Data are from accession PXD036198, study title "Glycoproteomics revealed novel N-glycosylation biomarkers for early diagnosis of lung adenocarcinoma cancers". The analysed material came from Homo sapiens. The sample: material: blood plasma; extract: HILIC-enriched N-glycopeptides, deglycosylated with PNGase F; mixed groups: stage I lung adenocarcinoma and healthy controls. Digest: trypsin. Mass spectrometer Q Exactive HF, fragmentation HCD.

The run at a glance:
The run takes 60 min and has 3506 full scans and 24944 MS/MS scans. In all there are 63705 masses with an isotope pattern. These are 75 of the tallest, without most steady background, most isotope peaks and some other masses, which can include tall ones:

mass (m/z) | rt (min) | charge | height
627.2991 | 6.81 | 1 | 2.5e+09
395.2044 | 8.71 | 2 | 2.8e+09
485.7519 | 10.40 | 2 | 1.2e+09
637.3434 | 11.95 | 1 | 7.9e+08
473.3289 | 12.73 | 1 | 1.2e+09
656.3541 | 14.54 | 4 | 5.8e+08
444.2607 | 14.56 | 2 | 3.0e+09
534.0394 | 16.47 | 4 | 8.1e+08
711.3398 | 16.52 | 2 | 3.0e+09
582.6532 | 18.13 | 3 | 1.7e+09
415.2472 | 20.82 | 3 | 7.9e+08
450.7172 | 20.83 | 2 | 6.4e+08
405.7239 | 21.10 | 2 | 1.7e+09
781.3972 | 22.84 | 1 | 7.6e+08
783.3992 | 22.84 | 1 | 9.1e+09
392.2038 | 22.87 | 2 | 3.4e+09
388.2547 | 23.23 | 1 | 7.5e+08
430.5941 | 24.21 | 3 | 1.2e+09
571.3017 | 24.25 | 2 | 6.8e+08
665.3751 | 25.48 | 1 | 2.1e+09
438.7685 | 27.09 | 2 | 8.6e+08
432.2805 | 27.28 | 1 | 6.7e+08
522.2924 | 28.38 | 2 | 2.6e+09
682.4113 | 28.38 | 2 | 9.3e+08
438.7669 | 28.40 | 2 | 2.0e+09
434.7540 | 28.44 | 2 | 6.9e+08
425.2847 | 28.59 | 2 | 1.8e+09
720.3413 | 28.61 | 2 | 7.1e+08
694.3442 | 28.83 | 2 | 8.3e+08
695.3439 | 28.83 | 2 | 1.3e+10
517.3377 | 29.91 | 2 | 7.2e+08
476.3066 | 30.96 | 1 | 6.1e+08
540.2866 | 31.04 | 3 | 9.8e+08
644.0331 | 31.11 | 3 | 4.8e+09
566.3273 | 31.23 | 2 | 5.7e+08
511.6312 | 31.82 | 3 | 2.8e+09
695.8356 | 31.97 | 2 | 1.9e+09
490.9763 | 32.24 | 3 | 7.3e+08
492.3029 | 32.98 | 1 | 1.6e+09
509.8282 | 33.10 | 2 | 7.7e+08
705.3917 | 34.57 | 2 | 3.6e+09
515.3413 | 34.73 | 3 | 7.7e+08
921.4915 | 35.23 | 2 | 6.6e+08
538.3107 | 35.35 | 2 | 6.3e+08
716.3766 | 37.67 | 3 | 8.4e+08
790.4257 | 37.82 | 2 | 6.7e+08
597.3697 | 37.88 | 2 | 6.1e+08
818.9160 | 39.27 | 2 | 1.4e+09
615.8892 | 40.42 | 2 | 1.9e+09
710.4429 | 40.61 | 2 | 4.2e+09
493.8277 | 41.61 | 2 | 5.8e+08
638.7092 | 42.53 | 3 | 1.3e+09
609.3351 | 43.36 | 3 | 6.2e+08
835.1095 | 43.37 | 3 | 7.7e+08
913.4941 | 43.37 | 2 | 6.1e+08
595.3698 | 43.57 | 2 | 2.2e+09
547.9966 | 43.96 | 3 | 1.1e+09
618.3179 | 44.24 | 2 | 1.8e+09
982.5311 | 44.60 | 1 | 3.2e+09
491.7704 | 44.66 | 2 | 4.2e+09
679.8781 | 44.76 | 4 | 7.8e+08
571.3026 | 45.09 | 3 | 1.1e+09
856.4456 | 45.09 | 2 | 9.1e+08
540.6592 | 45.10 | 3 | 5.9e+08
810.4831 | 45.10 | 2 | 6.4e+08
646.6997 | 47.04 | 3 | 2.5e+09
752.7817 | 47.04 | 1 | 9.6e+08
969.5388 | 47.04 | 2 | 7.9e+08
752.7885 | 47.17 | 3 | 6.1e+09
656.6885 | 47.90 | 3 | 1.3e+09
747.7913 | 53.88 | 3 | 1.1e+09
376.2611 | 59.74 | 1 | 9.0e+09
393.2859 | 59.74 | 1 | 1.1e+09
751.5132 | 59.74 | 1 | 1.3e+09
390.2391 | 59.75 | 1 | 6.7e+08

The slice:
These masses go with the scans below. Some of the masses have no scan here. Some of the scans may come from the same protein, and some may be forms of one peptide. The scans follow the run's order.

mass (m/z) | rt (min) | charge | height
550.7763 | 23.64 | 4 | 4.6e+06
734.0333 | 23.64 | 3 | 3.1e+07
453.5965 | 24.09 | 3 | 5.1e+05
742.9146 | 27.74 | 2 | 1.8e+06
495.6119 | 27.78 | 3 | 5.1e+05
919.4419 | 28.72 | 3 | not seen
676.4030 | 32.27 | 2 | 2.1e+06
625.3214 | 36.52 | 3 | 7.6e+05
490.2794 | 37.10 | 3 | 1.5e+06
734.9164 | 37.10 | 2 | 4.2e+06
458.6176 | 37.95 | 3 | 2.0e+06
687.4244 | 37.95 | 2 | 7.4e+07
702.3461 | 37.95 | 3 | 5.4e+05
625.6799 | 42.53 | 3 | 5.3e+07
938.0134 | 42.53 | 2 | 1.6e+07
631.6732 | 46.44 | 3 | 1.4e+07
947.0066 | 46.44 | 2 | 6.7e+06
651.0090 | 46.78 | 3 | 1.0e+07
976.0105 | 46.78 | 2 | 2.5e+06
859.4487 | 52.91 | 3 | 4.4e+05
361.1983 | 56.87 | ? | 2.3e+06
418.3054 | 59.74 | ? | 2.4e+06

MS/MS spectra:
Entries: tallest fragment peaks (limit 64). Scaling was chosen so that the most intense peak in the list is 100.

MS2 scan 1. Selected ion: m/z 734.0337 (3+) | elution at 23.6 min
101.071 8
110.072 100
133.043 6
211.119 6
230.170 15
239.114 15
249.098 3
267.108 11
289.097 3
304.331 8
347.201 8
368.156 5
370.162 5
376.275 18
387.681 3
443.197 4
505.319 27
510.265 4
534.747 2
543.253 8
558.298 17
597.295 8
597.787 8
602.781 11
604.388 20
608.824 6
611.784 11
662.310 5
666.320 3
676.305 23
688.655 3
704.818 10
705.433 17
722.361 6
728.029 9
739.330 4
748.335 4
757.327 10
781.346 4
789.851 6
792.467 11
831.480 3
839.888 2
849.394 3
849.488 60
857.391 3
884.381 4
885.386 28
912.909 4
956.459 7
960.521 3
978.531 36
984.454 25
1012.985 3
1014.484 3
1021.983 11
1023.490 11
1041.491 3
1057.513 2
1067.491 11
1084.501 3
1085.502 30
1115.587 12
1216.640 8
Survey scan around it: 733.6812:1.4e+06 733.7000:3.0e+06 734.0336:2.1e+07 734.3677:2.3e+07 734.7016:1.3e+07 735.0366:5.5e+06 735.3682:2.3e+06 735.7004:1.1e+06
Peak identities: 101.071 = Q immonium, 110.072 = H immonium, 133.043 = C(cam) immonium, 230.170 = cleaved tag, 239.114 = HE-CO internal, 249.098 = HE-H2O internal, 267.108 = HE internal, 289.097 = C(cam)Q internal, 376.275 = y1+, 505.319 = y2+, 558.298 = y8++, 602.781 = b8-H2O++, 604.388 = y3+, 611.784 = b8++, 676.305 = b9++, 704.818 = b10++, 705.433 = y4+, 728.029 = parent-H2O+++, 739.330 = b11-H2O++, 748.335 = b11++, 789.851 = b12-H2O++, 792.467 = y5+, 831.480 = y6-H2O+, 849.488 = y6+, 912.909 = b14++, 960.521 = y7-H2O+, 978.531 = y7+, 1067.491 = b7-H2O+, 1085.502 = b7+, 1115.587 = y8+
Ranking:
1. (tmt)-SYSC(cam)QVMHEGSTVEK(tmt)	99%
Protein: Immunoglobulin lambda-like polypeptide 1 (IGLL1, P15814)

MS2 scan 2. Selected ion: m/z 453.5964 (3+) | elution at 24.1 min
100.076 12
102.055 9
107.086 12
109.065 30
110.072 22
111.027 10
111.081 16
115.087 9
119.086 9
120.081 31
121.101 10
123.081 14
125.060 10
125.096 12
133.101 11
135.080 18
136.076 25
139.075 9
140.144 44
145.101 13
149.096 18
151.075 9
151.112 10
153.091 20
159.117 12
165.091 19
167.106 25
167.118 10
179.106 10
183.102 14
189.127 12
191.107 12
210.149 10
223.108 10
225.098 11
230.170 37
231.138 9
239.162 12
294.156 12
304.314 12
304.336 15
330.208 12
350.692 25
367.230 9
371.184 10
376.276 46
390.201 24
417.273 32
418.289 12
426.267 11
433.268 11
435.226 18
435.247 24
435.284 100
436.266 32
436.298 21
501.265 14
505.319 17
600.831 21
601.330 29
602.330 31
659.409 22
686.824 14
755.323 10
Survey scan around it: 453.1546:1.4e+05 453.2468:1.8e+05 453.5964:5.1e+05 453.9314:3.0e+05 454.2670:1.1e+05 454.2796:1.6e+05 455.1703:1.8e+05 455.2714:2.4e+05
Peak identities: nothing assigned
Ranking: no peptide assigned

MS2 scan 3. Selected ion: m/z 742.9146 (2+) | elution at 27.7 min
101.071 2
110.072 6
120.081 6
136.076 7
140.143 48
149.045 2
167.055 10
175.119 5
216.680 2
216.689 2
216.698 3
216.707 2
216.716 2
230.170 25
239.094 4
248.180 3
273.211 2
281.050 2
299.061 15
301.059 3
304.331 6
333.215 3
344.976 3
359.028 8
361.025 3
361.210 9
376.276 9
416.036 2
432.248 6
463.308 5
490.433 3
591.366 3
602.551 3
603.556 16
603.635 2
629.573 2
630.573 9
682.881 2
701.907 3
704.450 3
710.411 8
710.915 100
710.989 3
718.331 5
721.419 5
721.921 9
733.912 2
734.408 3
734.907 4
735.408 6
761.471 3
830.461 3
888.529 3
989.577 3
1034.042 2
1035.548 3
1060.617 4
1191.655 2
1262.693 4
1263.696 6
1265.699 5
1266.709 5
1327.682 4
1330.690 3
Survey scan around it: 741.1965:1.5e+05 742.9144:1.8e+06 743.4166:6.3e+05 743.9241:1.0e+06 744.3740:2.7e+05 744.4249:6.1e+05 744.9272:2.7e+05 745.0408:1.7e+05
Peak identities: 101.071 = Q immonium, 230.170 = cleaved tag, 333.215 = a1+, 361.210 = b1+, 376.276 = y1+, 432.248 = b2+, 463.308 = y2+, 591.366 = y3+, 704.450 = y4+, 710.915 = parent-CH4SO++, 733.912 = parent-H2O++, 734.408 = parent-NH3++, 734.907 = parent-NH3++ M+1, 735.408 = parent-NH3++ M+2, 830.461 = b6-CH4SO+, 888.529 = y6-CH4SO+, 989.577 = y7-CH4SO+, 1060.617 = y8-CH4SO+
Ranking:
1. (tmt)-MATTM(ox)IQSK(tmt)	90%
Protein: Inter-alpha-trypsin inhibitor heavy chain H2 (ITIH2, P19823)

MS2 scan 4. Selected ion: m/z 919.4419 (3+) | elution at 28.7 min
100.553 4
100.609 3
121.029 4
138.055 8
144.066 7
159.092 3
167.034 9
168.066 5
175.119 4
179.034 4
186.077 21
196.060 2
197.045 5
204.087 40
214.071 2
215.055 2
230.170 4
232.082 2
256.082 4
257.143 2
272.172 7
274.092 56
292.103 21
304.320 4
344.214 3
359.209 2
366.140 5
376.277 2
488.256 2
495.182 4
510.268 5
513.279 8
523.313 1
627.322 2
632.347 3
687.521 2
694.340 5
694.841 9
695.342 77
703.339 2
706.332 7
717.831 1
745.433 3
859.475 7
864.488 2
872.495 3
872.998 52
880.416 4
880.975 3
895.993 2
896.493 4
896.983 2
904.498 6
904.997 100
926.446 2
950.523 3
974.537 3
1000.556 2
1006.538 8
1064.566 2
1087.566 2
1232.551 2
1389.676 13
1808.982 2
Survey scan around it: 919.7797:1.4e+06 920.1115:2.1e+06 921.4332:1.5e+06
Peak identities: 138.055 = HexNAc fragment, 144.066 = HexNAc fragment, 168.066 = HexNAc-2H2O, 186.077 = HexNAc-H2O, 204.087 = HexNAc, 230.170 = cleaved tag, 274.092 = NeuAc-H2O, 292.103 = NeuAc, 366.140 = HexHexNAc, 376.277 = y1+, 523.313 = y2+, 632.347 = b4+, 745.433 = b5+, 859.475 = b6+, 904.997 = Y0++, 950.523 = y6+, 1006.538 = Y1++, 1064.566 = y7+, 1808.982 = Y0+
Ranking:
1. (tmt)-SVSEINPTTQM(ox)K(tmt) plus O-linked sugar of composition HexNAc1Hex1NeuAc2 (+947.323 Da), site not determined	90%
Protein: Kininogen-1 (KNG1, P01042)

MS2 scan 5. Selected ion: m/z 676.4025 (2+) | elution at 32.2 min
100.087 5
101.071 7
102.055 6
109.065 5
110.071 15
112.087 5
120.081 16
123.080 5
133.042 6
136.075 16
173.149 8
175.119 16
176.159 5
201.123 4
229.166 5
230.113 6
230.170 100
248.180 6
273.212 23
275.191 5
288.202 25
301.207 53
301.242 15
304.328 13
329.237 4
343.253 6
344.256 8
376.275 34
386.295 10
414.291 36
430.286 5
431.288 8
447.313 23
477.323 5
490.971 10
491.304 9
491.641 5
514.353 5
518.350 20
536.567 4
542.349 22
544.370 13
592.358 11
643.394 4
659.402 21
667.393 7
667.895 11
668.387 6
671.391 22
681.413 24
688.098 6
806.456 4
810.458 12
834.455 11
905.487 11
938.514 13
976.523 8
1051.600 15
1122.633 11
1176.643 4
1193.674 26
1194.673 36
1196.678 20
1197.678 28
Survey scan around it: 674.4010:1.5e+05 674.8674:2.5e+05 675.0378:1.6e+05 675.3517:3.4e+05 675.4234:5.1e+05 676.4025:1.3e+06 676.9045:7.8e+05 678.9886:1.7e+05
Peak identities: 101.071 = Q immonium, 102.055 = E immonium, 136.075 = Y immonium, 230.170 = cleaved tag, 273.212 = a1+, 301.207 = b1+, 376.275 = y1+, 386.295 = a2+, 414.291 = b2+, 430.286 = y2-NH3+, 447.313 = y2+, 514.353 = a3+, 518.350 = y3+, 542.349 = b3+, 643.394 = a4+, 667.393 = parent-H2O++, 667.895 = parent-NH3++, 671.391 = b4+, 681.413 = y4+, 806.456 = a5+, 810.458 = y5+, 834.455 = b5+, 905.487 = b6+, 938.514 = y6+, 976.523 = b7+, 1051.600 = y7+
Ranking:
1. (tmt)-ALQEYAAK(tmt)	99%
Protein: Complement component C6 (C6, P13671)

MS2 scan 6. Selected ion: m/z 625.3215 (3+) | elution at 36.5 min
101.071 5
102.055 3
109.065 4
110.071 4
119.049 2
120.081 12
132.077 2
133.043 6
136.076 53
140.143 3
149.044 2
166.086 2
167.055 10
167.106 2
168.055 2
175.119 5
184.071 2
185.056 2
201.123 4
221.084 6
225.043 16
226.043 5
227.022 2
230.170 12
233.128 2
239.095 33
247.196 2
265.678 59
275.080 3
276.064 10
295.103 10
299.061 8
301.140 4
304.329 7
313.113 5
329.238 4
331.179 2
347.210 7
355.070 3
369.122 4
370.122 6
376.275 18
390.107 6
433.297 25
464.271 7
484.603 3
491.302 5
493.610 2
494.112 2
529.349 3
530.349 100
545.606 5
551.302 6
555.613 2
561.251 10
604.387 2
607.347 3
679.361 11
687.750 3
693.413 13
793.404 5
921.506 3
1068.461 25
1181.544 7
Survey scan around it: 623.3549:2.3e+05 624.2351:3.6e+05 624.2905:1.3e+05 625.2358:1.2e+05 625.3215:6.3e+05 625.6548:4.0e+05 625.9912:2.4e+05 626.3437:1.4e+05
Peak identities: 101.071 = Q immonium, 120.081 = F immonium, 133.043 = C(cam) immonium, 136.076 = Y immonium, 230.170 = cleaved tag, 265.678 = y3++, 275.080 = NC(cam) internal, 276.064 = C(cam)D internal, 347.210 = y4++, 376.275 = y1+, 390.107 = NC(cam)D internal, 433.297 = y2+, 464.271 = b2+, 530.349 = y3+, 551.302 = b3+, 679.361 = b4+, 693.413 = y4+, 793.404 = b5+, 1068.461 = b7+, 1181.544 = b8+
Ranking:
1. (tmt)-SFSQNC(cam)DIYPGK(tmt)	99%
Protein: Kininogen-1 (KNG1, P01042)

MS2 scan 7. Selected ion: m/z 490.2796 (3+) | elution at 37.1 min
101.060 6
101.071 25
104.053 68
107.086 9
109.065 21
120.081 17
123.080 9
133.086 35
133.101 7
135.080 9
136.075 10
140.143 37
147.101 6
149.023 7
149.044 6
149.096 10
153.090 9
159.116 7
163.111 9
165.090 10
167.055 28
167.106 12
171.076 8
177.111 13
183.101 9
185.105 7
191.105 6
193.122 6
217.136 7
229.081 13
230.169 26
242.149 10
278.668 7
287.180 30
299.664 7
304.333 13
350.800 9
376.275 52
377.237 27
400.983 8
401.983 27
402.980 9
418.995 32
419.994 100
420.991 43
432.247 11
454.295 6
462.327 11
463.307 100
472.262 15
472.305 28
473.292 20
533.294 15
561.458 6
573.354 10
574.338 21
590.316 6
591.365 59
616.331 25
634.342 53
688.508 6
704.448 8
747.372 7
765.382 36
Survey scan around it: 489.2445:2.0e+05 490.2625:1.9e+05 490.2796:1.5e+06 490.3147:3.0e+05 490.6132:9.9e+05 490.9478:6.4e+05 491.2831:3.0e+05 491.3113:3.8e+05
Against scan 3, this peptide measures about 16.00 Da lighter. Shared peaks include that scan's b2+, y1+, y2+, y3+ and y4+.
Peak identities: 101.071 = Q immonium, 104.053 = M immonium, 230.169 = cleaved tag, 287.180 = y3-H2O++, 376.275 = y1+, 432.247 = b2+, 463.307 = y2+, 533.294 = b3+, 573.354 = y3-H2O+, 574.338 = y3-NH3+, 591.365 = y3+, 616.331 = b4-H2O+, 634.342 = b4+, 704.448 = y4+, 747.372 = b5-H2O+, 765.382 = b5+
Ranking:
1. (tmt)-MATTMIQSK(tmt)	99%
Protein: Inter-alpha-trypsin inhibitor heavy chain H2 (ITIH2, P19823)

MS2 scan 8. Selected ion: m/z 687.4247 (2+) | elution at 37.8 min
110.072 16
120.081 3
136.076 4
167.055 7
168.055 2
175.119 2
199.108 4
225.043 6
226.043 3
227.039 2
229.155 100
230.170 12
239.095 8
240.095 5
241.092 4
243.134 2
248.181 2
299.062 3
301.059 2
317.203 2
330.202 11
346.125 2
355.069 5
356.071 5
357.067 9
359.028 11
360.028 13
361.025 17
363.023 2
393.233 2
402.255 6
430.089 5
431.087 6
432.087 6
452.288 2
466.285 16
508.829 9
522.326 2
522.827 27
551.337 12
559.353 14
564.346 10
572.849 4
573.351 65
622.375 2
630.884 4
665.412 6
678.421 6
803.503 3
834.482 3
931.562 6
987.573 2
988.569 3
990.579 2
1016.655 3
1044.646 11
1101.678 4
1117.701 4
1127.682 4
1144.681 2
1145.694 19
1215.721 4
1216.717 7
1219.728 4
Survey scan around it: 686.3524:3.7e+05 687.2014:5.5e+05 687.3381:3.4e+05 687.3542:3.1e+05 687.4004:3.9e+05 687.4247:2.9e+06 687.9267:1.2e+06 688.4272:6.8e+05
Peak identities: 199.108 = TP internal, 229.155 = y2+, 230.170 = cleaved tag, 317.203 = b1+, 330.202 = y3+, 466.285 = b4++, 522.827 = b5++, 564.346 = b6-H2O++, 573.351 = b6++, 678.421 = parent-H2O++, 803.503 = b3+, 931.562 = b4+, 1016.655 = a5+, 1044.646 = b5+, 1117.701 = a6+, 1127.682 = b6-H2O+, 1145.694 = b6+
Ranking:
1. (tmt)-SK(tmt)EQLTPL	95%
Protein: Apolipoprotein A-II (APOA2, P02652)

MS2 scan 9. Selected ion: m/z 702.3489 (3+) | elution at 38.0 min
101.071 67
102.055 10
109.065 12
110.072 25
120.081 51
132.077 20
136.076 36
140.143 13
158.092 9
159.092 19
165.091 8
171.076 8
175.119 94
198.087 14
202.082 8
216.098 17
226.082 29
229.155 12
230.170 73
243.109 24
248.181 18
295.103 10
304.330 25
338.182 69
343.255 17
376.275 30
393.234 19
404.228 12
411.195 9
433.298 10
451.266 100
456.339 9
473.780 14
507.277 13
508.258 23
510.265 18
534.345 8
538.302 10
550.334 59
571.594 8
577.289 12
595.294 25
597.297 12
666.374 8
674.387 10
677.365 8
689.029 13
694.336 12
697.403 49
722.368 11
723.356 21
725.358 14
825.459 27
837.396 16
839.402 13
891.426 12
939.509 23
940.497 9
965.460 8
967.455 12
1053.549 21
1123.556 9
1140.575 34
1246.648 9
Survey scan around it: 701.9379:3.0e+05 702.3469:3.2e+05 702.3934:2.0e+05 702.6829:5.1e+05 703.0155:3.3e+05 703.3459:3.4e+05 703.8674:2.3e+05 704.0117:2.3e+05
Peak identities: 101.071 = Q immonium, 120.081 = F immonium, 136.076 = Y immonium, 158.092 = y1-NH3+, 175.119 = y1+, 198.087 = SQ-H2O internal, 202.082 = SN internal, 216.098 = SQ internal, 230.170 = cleaved tag, 243.109 = QN internal, 338.182 = y2+, 393.234 = b1+, 451.266 = y3+, 508.258 = b2+, 550.334 = y4+, 577.289 = b3-H2O+, 595.294 = b3+, 697.403 = y5+, 723.356 = b4+, 825.459 = y6+, 837.396 = b5+, 939.509 = y7+, 965.460 = b6+, 1053.549 = y8+, 1123.556 = y9-NH3+, 1140.575 = y9+
Ranking:
1. (tmt)-YN(deam)SQNQSNNQFVLYR	90%
Protein: Kininogen-1 (KNG1, P01042)

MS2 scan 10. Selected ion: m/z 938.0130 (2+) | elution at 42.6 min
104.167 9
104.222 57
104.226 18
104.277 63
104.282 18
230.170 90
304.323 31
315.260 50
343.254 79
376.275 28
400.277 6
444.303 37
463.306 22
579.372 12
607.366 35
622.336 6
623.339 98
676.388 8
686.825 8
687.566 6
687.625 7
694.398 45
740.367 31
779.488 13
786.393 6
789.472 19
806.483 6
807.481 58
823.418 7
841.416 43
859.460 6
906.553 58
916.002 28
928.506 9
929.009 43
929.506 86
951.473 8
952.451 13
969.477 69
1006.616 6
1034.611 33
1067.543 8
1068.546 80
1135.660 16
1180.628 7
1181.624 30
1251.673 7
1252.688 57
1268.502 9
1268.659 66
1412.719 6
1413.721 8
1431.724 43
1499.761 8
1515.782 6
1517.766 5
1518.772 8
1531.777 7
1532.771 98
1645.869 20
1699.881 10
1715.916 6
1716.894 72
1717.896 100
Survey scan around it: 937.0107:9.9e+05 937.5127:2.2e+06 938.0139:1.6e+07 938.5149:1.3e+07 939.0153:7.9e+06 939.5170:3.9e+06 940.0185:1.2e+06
Peak identities: 230.170 = cleaved tag, 315.260 = a1+, 343.254 = b1+, 376.275 = y1+, 444.303 = b2+, 463.306 = y2+, 579.372 = a3+, 607.366 = b3+, 623.339 = y3+, 676.388 = b4-H2O+, 694.398 = b4+, 779.488 = a5+, 789.472 = b5-H2O+, 807.481 = b5+, 906.553 = b6+, 928.506 = parent-NH3++, 929.009 = parent-NH3++ M+1, 929.506 = parent-NH3++ M+2, 1006.616 = a7+, 1034.611 = b7+, 1135.660 = b8+
Ranking:
1. (tmt)-ITYSIVQTN(deam)C(cam)SK(tmt) selected as M+2	85%
2. (tmt)-ITYSIVQTNC(cam)SK(tmt) selected as M+3	5%
Either deamidation, or the instrument picked a heavier isotope.
Protein: Kininogen-1 (KNG1, P01042)

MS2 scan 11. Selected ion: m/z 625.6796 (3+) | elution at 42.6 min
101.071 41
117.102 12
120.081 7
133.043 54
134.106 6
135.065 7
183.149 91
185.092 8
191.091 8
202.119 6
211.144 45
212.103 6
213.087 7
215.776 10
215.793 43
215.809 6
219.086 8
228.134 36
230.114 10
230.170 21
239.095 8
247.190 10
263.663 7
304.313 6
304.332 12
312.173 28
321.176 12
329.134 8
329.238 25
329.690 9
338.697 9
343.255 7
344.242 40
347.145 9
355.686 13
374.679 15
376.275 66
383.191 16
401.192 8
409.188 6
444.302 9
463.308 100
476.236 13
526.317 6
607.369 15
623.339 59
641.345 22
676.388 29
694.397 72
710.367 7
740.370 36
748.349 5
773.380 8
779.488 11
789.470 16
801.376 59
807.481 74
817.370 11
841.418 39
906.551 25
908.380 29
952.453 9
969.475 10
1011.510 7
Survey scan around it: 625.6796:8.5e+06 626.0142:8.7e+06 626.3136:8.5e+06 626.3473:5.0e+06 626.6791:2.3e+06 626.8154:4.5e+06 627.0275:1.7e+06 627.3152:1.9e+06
Peak identities: 101.071 = Q immonium, 133.043 = C(cam) immonium, 230.170 = cleaved tag, 312.173 = y3++, 343.255 = b1+, 376.275 = y1+, 444.302 = b2+, 463.308 = y2+, 607.369 = b3+, 623.339 = y3+, 676.388 = b4-H2O+, 694.397 = b4+, 779.488 = a5+, 789.470 = b5-H2O+, 807.481 = b5+, 906.551 = b6+
Ranking:
1. (tmt)-ITYSIVQTN(deam)C(cam)SK(tmt) selected as M+2	70%
2. (tmt)-ITYSIVQTNC(cam)SK(tmt) selected as M+3	10%
3. (tmt)-ITYSIVQ(deam)TNC(cam)SK(tmt) selected as M+2	10%
Either deamidation, or the instrument picked a heavier isotope.
Protein: Kininogen-1 (KNG1, P01042)

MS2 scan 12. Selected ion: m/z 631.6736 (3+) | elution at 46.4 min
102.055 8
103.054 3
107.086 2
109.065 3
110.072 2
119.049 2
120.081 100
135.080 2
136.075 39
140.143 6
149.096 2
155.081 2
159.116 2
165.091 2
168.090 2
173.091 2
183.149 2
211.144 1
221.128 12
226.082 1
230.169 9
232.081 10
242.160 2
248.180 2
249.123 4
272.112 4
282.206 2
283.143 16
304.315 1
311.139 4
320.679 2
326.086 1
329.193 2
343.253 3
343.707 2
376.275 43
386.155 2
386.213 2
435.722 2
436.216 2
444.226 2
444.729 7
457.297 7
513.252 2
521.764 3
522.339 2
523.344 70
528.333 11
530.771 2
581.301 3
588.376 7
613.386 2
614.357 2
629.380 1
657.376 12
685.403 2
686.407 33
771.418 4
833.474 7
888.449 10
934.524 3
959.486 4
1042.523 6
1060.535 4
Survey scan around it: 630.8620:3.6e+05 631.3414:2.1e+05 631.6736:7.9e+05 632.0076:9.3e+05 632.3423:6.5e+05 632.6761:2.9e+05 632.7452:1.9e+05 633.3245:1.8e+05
Peak identities: 102.055 = E immonium, 120.081 = F immonium, 136.075 = Y immonium, 155.081 = AT-H2O internal, 173.091 = AT internal, 221.128 = TF-CO internal, 230.169 = cleaved tag, 249.123 = TF internal, 283.143 = FY-CO internal, 311.139 = FY internal, 343.253 = b1+, 343.707 = y3++, 376.275 = y1+, 457.297 = b2+, 523.344 = y2+, 528.333 = b3+, 629.380 = a4+, 657.376 = b4+, 686.407 = y3+, 771.418 = b5+, 833.474 = y4+, 934.524 = y5+
Ranking:
1. (tmt)-LNAENN(deam)ATFYFK(tmt) selected as M+2	80%
2. (tmt)-LNAENNATFYFK(tmt) selected as M+3	5%
Either deamidation, or the instrument picked a heavier isotope.
Protein: Kininogen-1 (KNG1, P01042)

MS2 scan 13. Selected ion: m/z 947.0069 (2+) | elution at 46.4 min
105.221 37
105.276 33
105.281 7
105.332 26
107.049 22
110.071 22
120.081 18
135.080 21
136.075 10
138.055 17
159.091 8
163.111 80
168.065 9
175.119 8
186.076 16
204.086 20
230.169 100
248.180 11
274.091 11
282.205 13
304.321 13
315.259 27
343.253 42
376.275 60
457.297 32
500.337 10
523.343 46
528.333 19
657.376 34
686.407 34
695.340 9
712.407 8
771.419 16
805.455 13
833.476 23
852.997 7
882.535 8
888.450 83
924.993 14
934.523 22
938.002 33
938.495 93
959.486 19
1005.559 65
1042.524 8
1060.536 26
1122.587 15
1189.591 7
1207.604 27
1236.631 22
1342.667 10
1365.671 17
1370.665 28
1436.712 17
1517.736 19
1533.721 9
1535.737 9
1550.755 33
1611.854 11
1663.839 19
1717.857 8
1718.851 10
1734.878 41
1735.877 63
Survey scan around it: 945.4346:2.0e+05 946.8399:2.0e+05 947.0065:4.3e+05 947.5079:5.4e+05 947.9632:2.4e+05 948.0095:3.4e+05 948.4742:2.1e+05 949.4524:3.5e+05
Peak identities: 120.081 = F immonium, 136.075 = Y immonium, 230.169 = cleaved tag, 315.259 = a1+, 343.253 = b1+, 376.275 = y1+, 457.297 = b2+, 500.337 = a3+, 523.343 = y2+, 528.333 = b3+, 657.376 = b4+, 686.407 = y3+, 771.419 = b5+, 833.476 = y4+, 934.523 = y5+, 1005.559 = y6+
Ranking:
1. (tmt)-LNAENN(deam)ATFYFK(tmt) selected as M+2	85%
Protein: Kininogen-1 (KNG1, P01042)

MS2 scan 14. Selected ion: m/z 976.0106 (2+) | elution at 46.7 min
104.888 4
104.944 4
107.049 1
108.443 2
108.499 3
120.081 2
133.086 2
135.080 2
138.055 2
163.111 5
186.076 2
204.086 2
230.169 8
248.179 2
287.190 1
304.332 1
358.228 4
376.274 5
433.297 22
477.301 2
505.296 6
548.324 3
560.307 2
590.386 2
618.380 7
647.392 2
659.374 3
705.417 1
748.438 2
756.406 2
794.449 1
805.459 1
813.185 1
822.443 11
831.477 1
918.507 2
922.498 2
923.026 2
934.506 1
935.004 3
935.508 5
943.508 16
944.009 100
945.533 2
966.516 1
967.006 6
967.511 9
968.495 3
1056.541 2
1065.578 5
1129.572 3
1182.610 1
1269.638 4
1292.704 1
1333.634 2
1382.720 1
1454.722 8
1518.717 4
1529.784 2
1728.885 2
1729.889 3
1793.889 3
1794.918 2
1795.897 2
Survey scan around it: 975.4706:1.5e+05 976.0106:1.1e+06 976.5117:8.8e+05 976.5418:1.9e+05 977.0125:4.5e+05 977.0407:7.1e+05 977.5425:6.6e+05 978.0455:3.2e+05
Peak identities: 120.081 = F immonium, 230.169 = cleaved tag, 287.190 = b1+, 358.228 = b2+, 376.274 = y1+, 433.297 = y2+, 477.301 = a3+, 505.296 = b3+, 548.324 = y3+, 590.386 = a4+, 618.380 = b4+, 647.392 = y4+, 705.417 = b5+, 748.438 = y5+, 831.477 = y6-CH4SO+, 918.507 = y7-CH4SO+, 967.511 = b7+, 1065.578 = y8-CH4SO+, 1129.572 = y8+
Ranking:
1. (tmt)-GAFISN(deam)FSM(ox)TVDGK(tmt) selected as M+2	85%
Protein: Inter-alpha-trypsin inhibitor heavy chain H2 (ITIH2, P19823)

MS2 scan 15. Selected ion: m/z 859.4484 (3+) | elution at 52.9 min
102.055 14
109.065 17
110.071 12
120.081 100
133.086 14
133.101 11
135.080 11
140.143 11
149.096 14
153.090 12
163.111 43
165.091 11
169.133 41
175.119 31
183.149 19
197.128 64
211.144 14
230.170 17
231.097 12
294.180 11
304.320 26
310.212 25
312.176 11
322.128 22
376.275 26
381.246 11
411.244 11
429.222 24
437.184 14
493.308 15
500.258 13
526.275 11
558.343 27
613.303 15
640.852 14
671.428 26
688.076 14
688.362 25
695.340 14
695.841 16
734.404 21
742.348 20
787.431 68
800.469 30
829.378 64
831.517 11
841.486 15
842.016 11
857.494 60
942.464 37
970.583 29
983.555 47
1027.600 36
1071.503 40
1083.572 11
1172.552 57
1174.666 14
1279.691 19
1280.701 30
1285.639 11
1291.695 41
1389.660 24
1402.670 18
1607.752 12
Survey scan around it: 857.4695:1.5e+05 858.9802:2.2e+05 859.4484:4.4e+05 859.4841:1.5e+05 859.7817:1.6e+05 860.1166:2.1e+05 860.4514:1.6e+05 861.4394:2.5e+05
Peak identities: 102.055 = E immonium, 110.071 = H immonium, 120.081 = F immonium, 175.119 = y1+, 230.170 = cleaved tag, 231.097 = TE internal, 312.176 = y2+, 411.244 = y3+, 526.275 = y4+, 558.343 = b3+, 613.303 = y5+, 671.428 = b4+, 742.348 = y6+, 800.469 = b5+, 829.378 = y7+, 857.494 = b6+, 942.464 = y8+, 970.583 = b7+, 1027.600 = b8+, 1071.503 = y9+, 1172.552 = y10+, 1174.666 = b9+, 1285.639 = y11+
Ranking:
1. (tmt)-SQILEGLGFN(deam)LTELSESDVHR selected as M+2	50%
2. (tmt)-SQILEGLGFNLTELSESDVHR selected as M+3	40%
Either deamidation, or the instrument picked a heavier isotope.
Protein: Kallistatin (SERPINA4, P29622)

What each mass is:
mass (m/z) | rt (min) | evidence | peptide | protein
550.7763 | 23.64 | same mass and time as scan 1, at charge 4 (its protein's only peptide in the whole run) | (tmt)-SYSC(cam)QVMHEGSTVEK(tmt) | IGLL1 (rests on one peptide)
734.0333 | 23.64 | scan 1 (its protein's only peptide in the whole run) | (tmt)-SYSC(cam)QVMHEGSTVEK(tmt) | IGLL1 (rests on one peptide)
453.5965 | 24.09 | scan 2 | unknown | -
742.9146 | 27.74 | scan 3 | (tmt)-MATTM(ox)IQSK(tmt) | ITIH2
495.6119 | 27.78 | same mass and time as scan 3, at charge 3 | (tmt)-MATTM(ox)IQSK(tmt) | ITIH2
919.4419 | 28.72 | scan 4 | (tmt)-SVSEINPTTQM(ox)K(tmt) plus O-linked sugar of composition HexNAc1Hex1NeuAc2 (+947.323 Da), site not determined | KNG1
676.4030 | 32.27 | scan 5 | (tmt)-ALQEYAAK(tmt) | C6
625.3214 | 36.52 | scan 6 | (tmt)-SFSQNC(cam)DIYPGK(tmt) | KNG1
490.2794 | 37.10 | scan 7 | (tmt)-MATTMIQSK(tmt) | ITIH2
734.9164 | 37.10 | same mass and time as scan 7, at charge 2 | (tmt)-MATTMIQSK(tmt) | ITIH2
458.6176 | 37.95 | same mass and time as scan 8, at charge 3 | (tmt)-SK(tmt)EQLTPL | APOA2
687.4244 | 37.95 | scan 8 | (tmt)-SK(tmt)EQLTPL | APOA2
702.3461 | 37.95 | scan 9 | (tmt)-YN(deam)SQNQSNNQFVLYR | KNG1
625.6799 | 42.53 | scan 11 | (tmt)-ITYSIVQTN(deam)C(cam)SK(tmt) selected as M+2 (uncertain) | KNG1
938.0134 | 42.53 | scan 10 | (tmt)-ITYSIVQTN(deam)C(cam)SK(tmt) selected as M+2 | KNG1
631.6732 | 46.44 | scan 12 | (tmt)-LNAENN(deam)ATFYFK(tmt) selected as M+2 (uncertain) | KNG1
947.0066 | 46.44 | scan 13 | (tmt)-LNAENN(deam)ATFYFK(tmt) selected as M+2 | KNG1
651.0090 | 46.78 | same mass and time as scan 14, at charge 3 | (tmt)-GAFISN(deam)FSM(ox)TVDGK(tmt) selected as M+2 | ITIH2
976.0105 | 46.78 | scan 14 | (tmt)-GAFISN(deam)FSM(ox)TVDGK(tmt) selected as M+2 | ITIH2
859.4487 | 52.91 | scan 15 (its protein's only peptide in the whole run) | (tmt)-SQILEGLGFN(deam)LTELSESDVHR selected as M+2 (uncertain) | SERPINA4 (rests on one peptide)
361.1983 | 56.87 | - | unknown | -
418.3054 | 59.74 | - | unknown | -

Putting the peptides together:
- Scans 3, 7 and 14: 2 peptides of Inter-alpha-trypsin inhibitor heavy chain H2 (ITIH2, P19823). These scans cover residues 85-93 and 113-126 of its 946 residues.
- Scans 4, 6, 9, 10, 11, 12 and 13: 5 peptides of Kininogen-1 (KNG1, P01042). These scans cover residues 44-58, 197-208, 243-254, 289-300 and 621-632 of its 644 residues.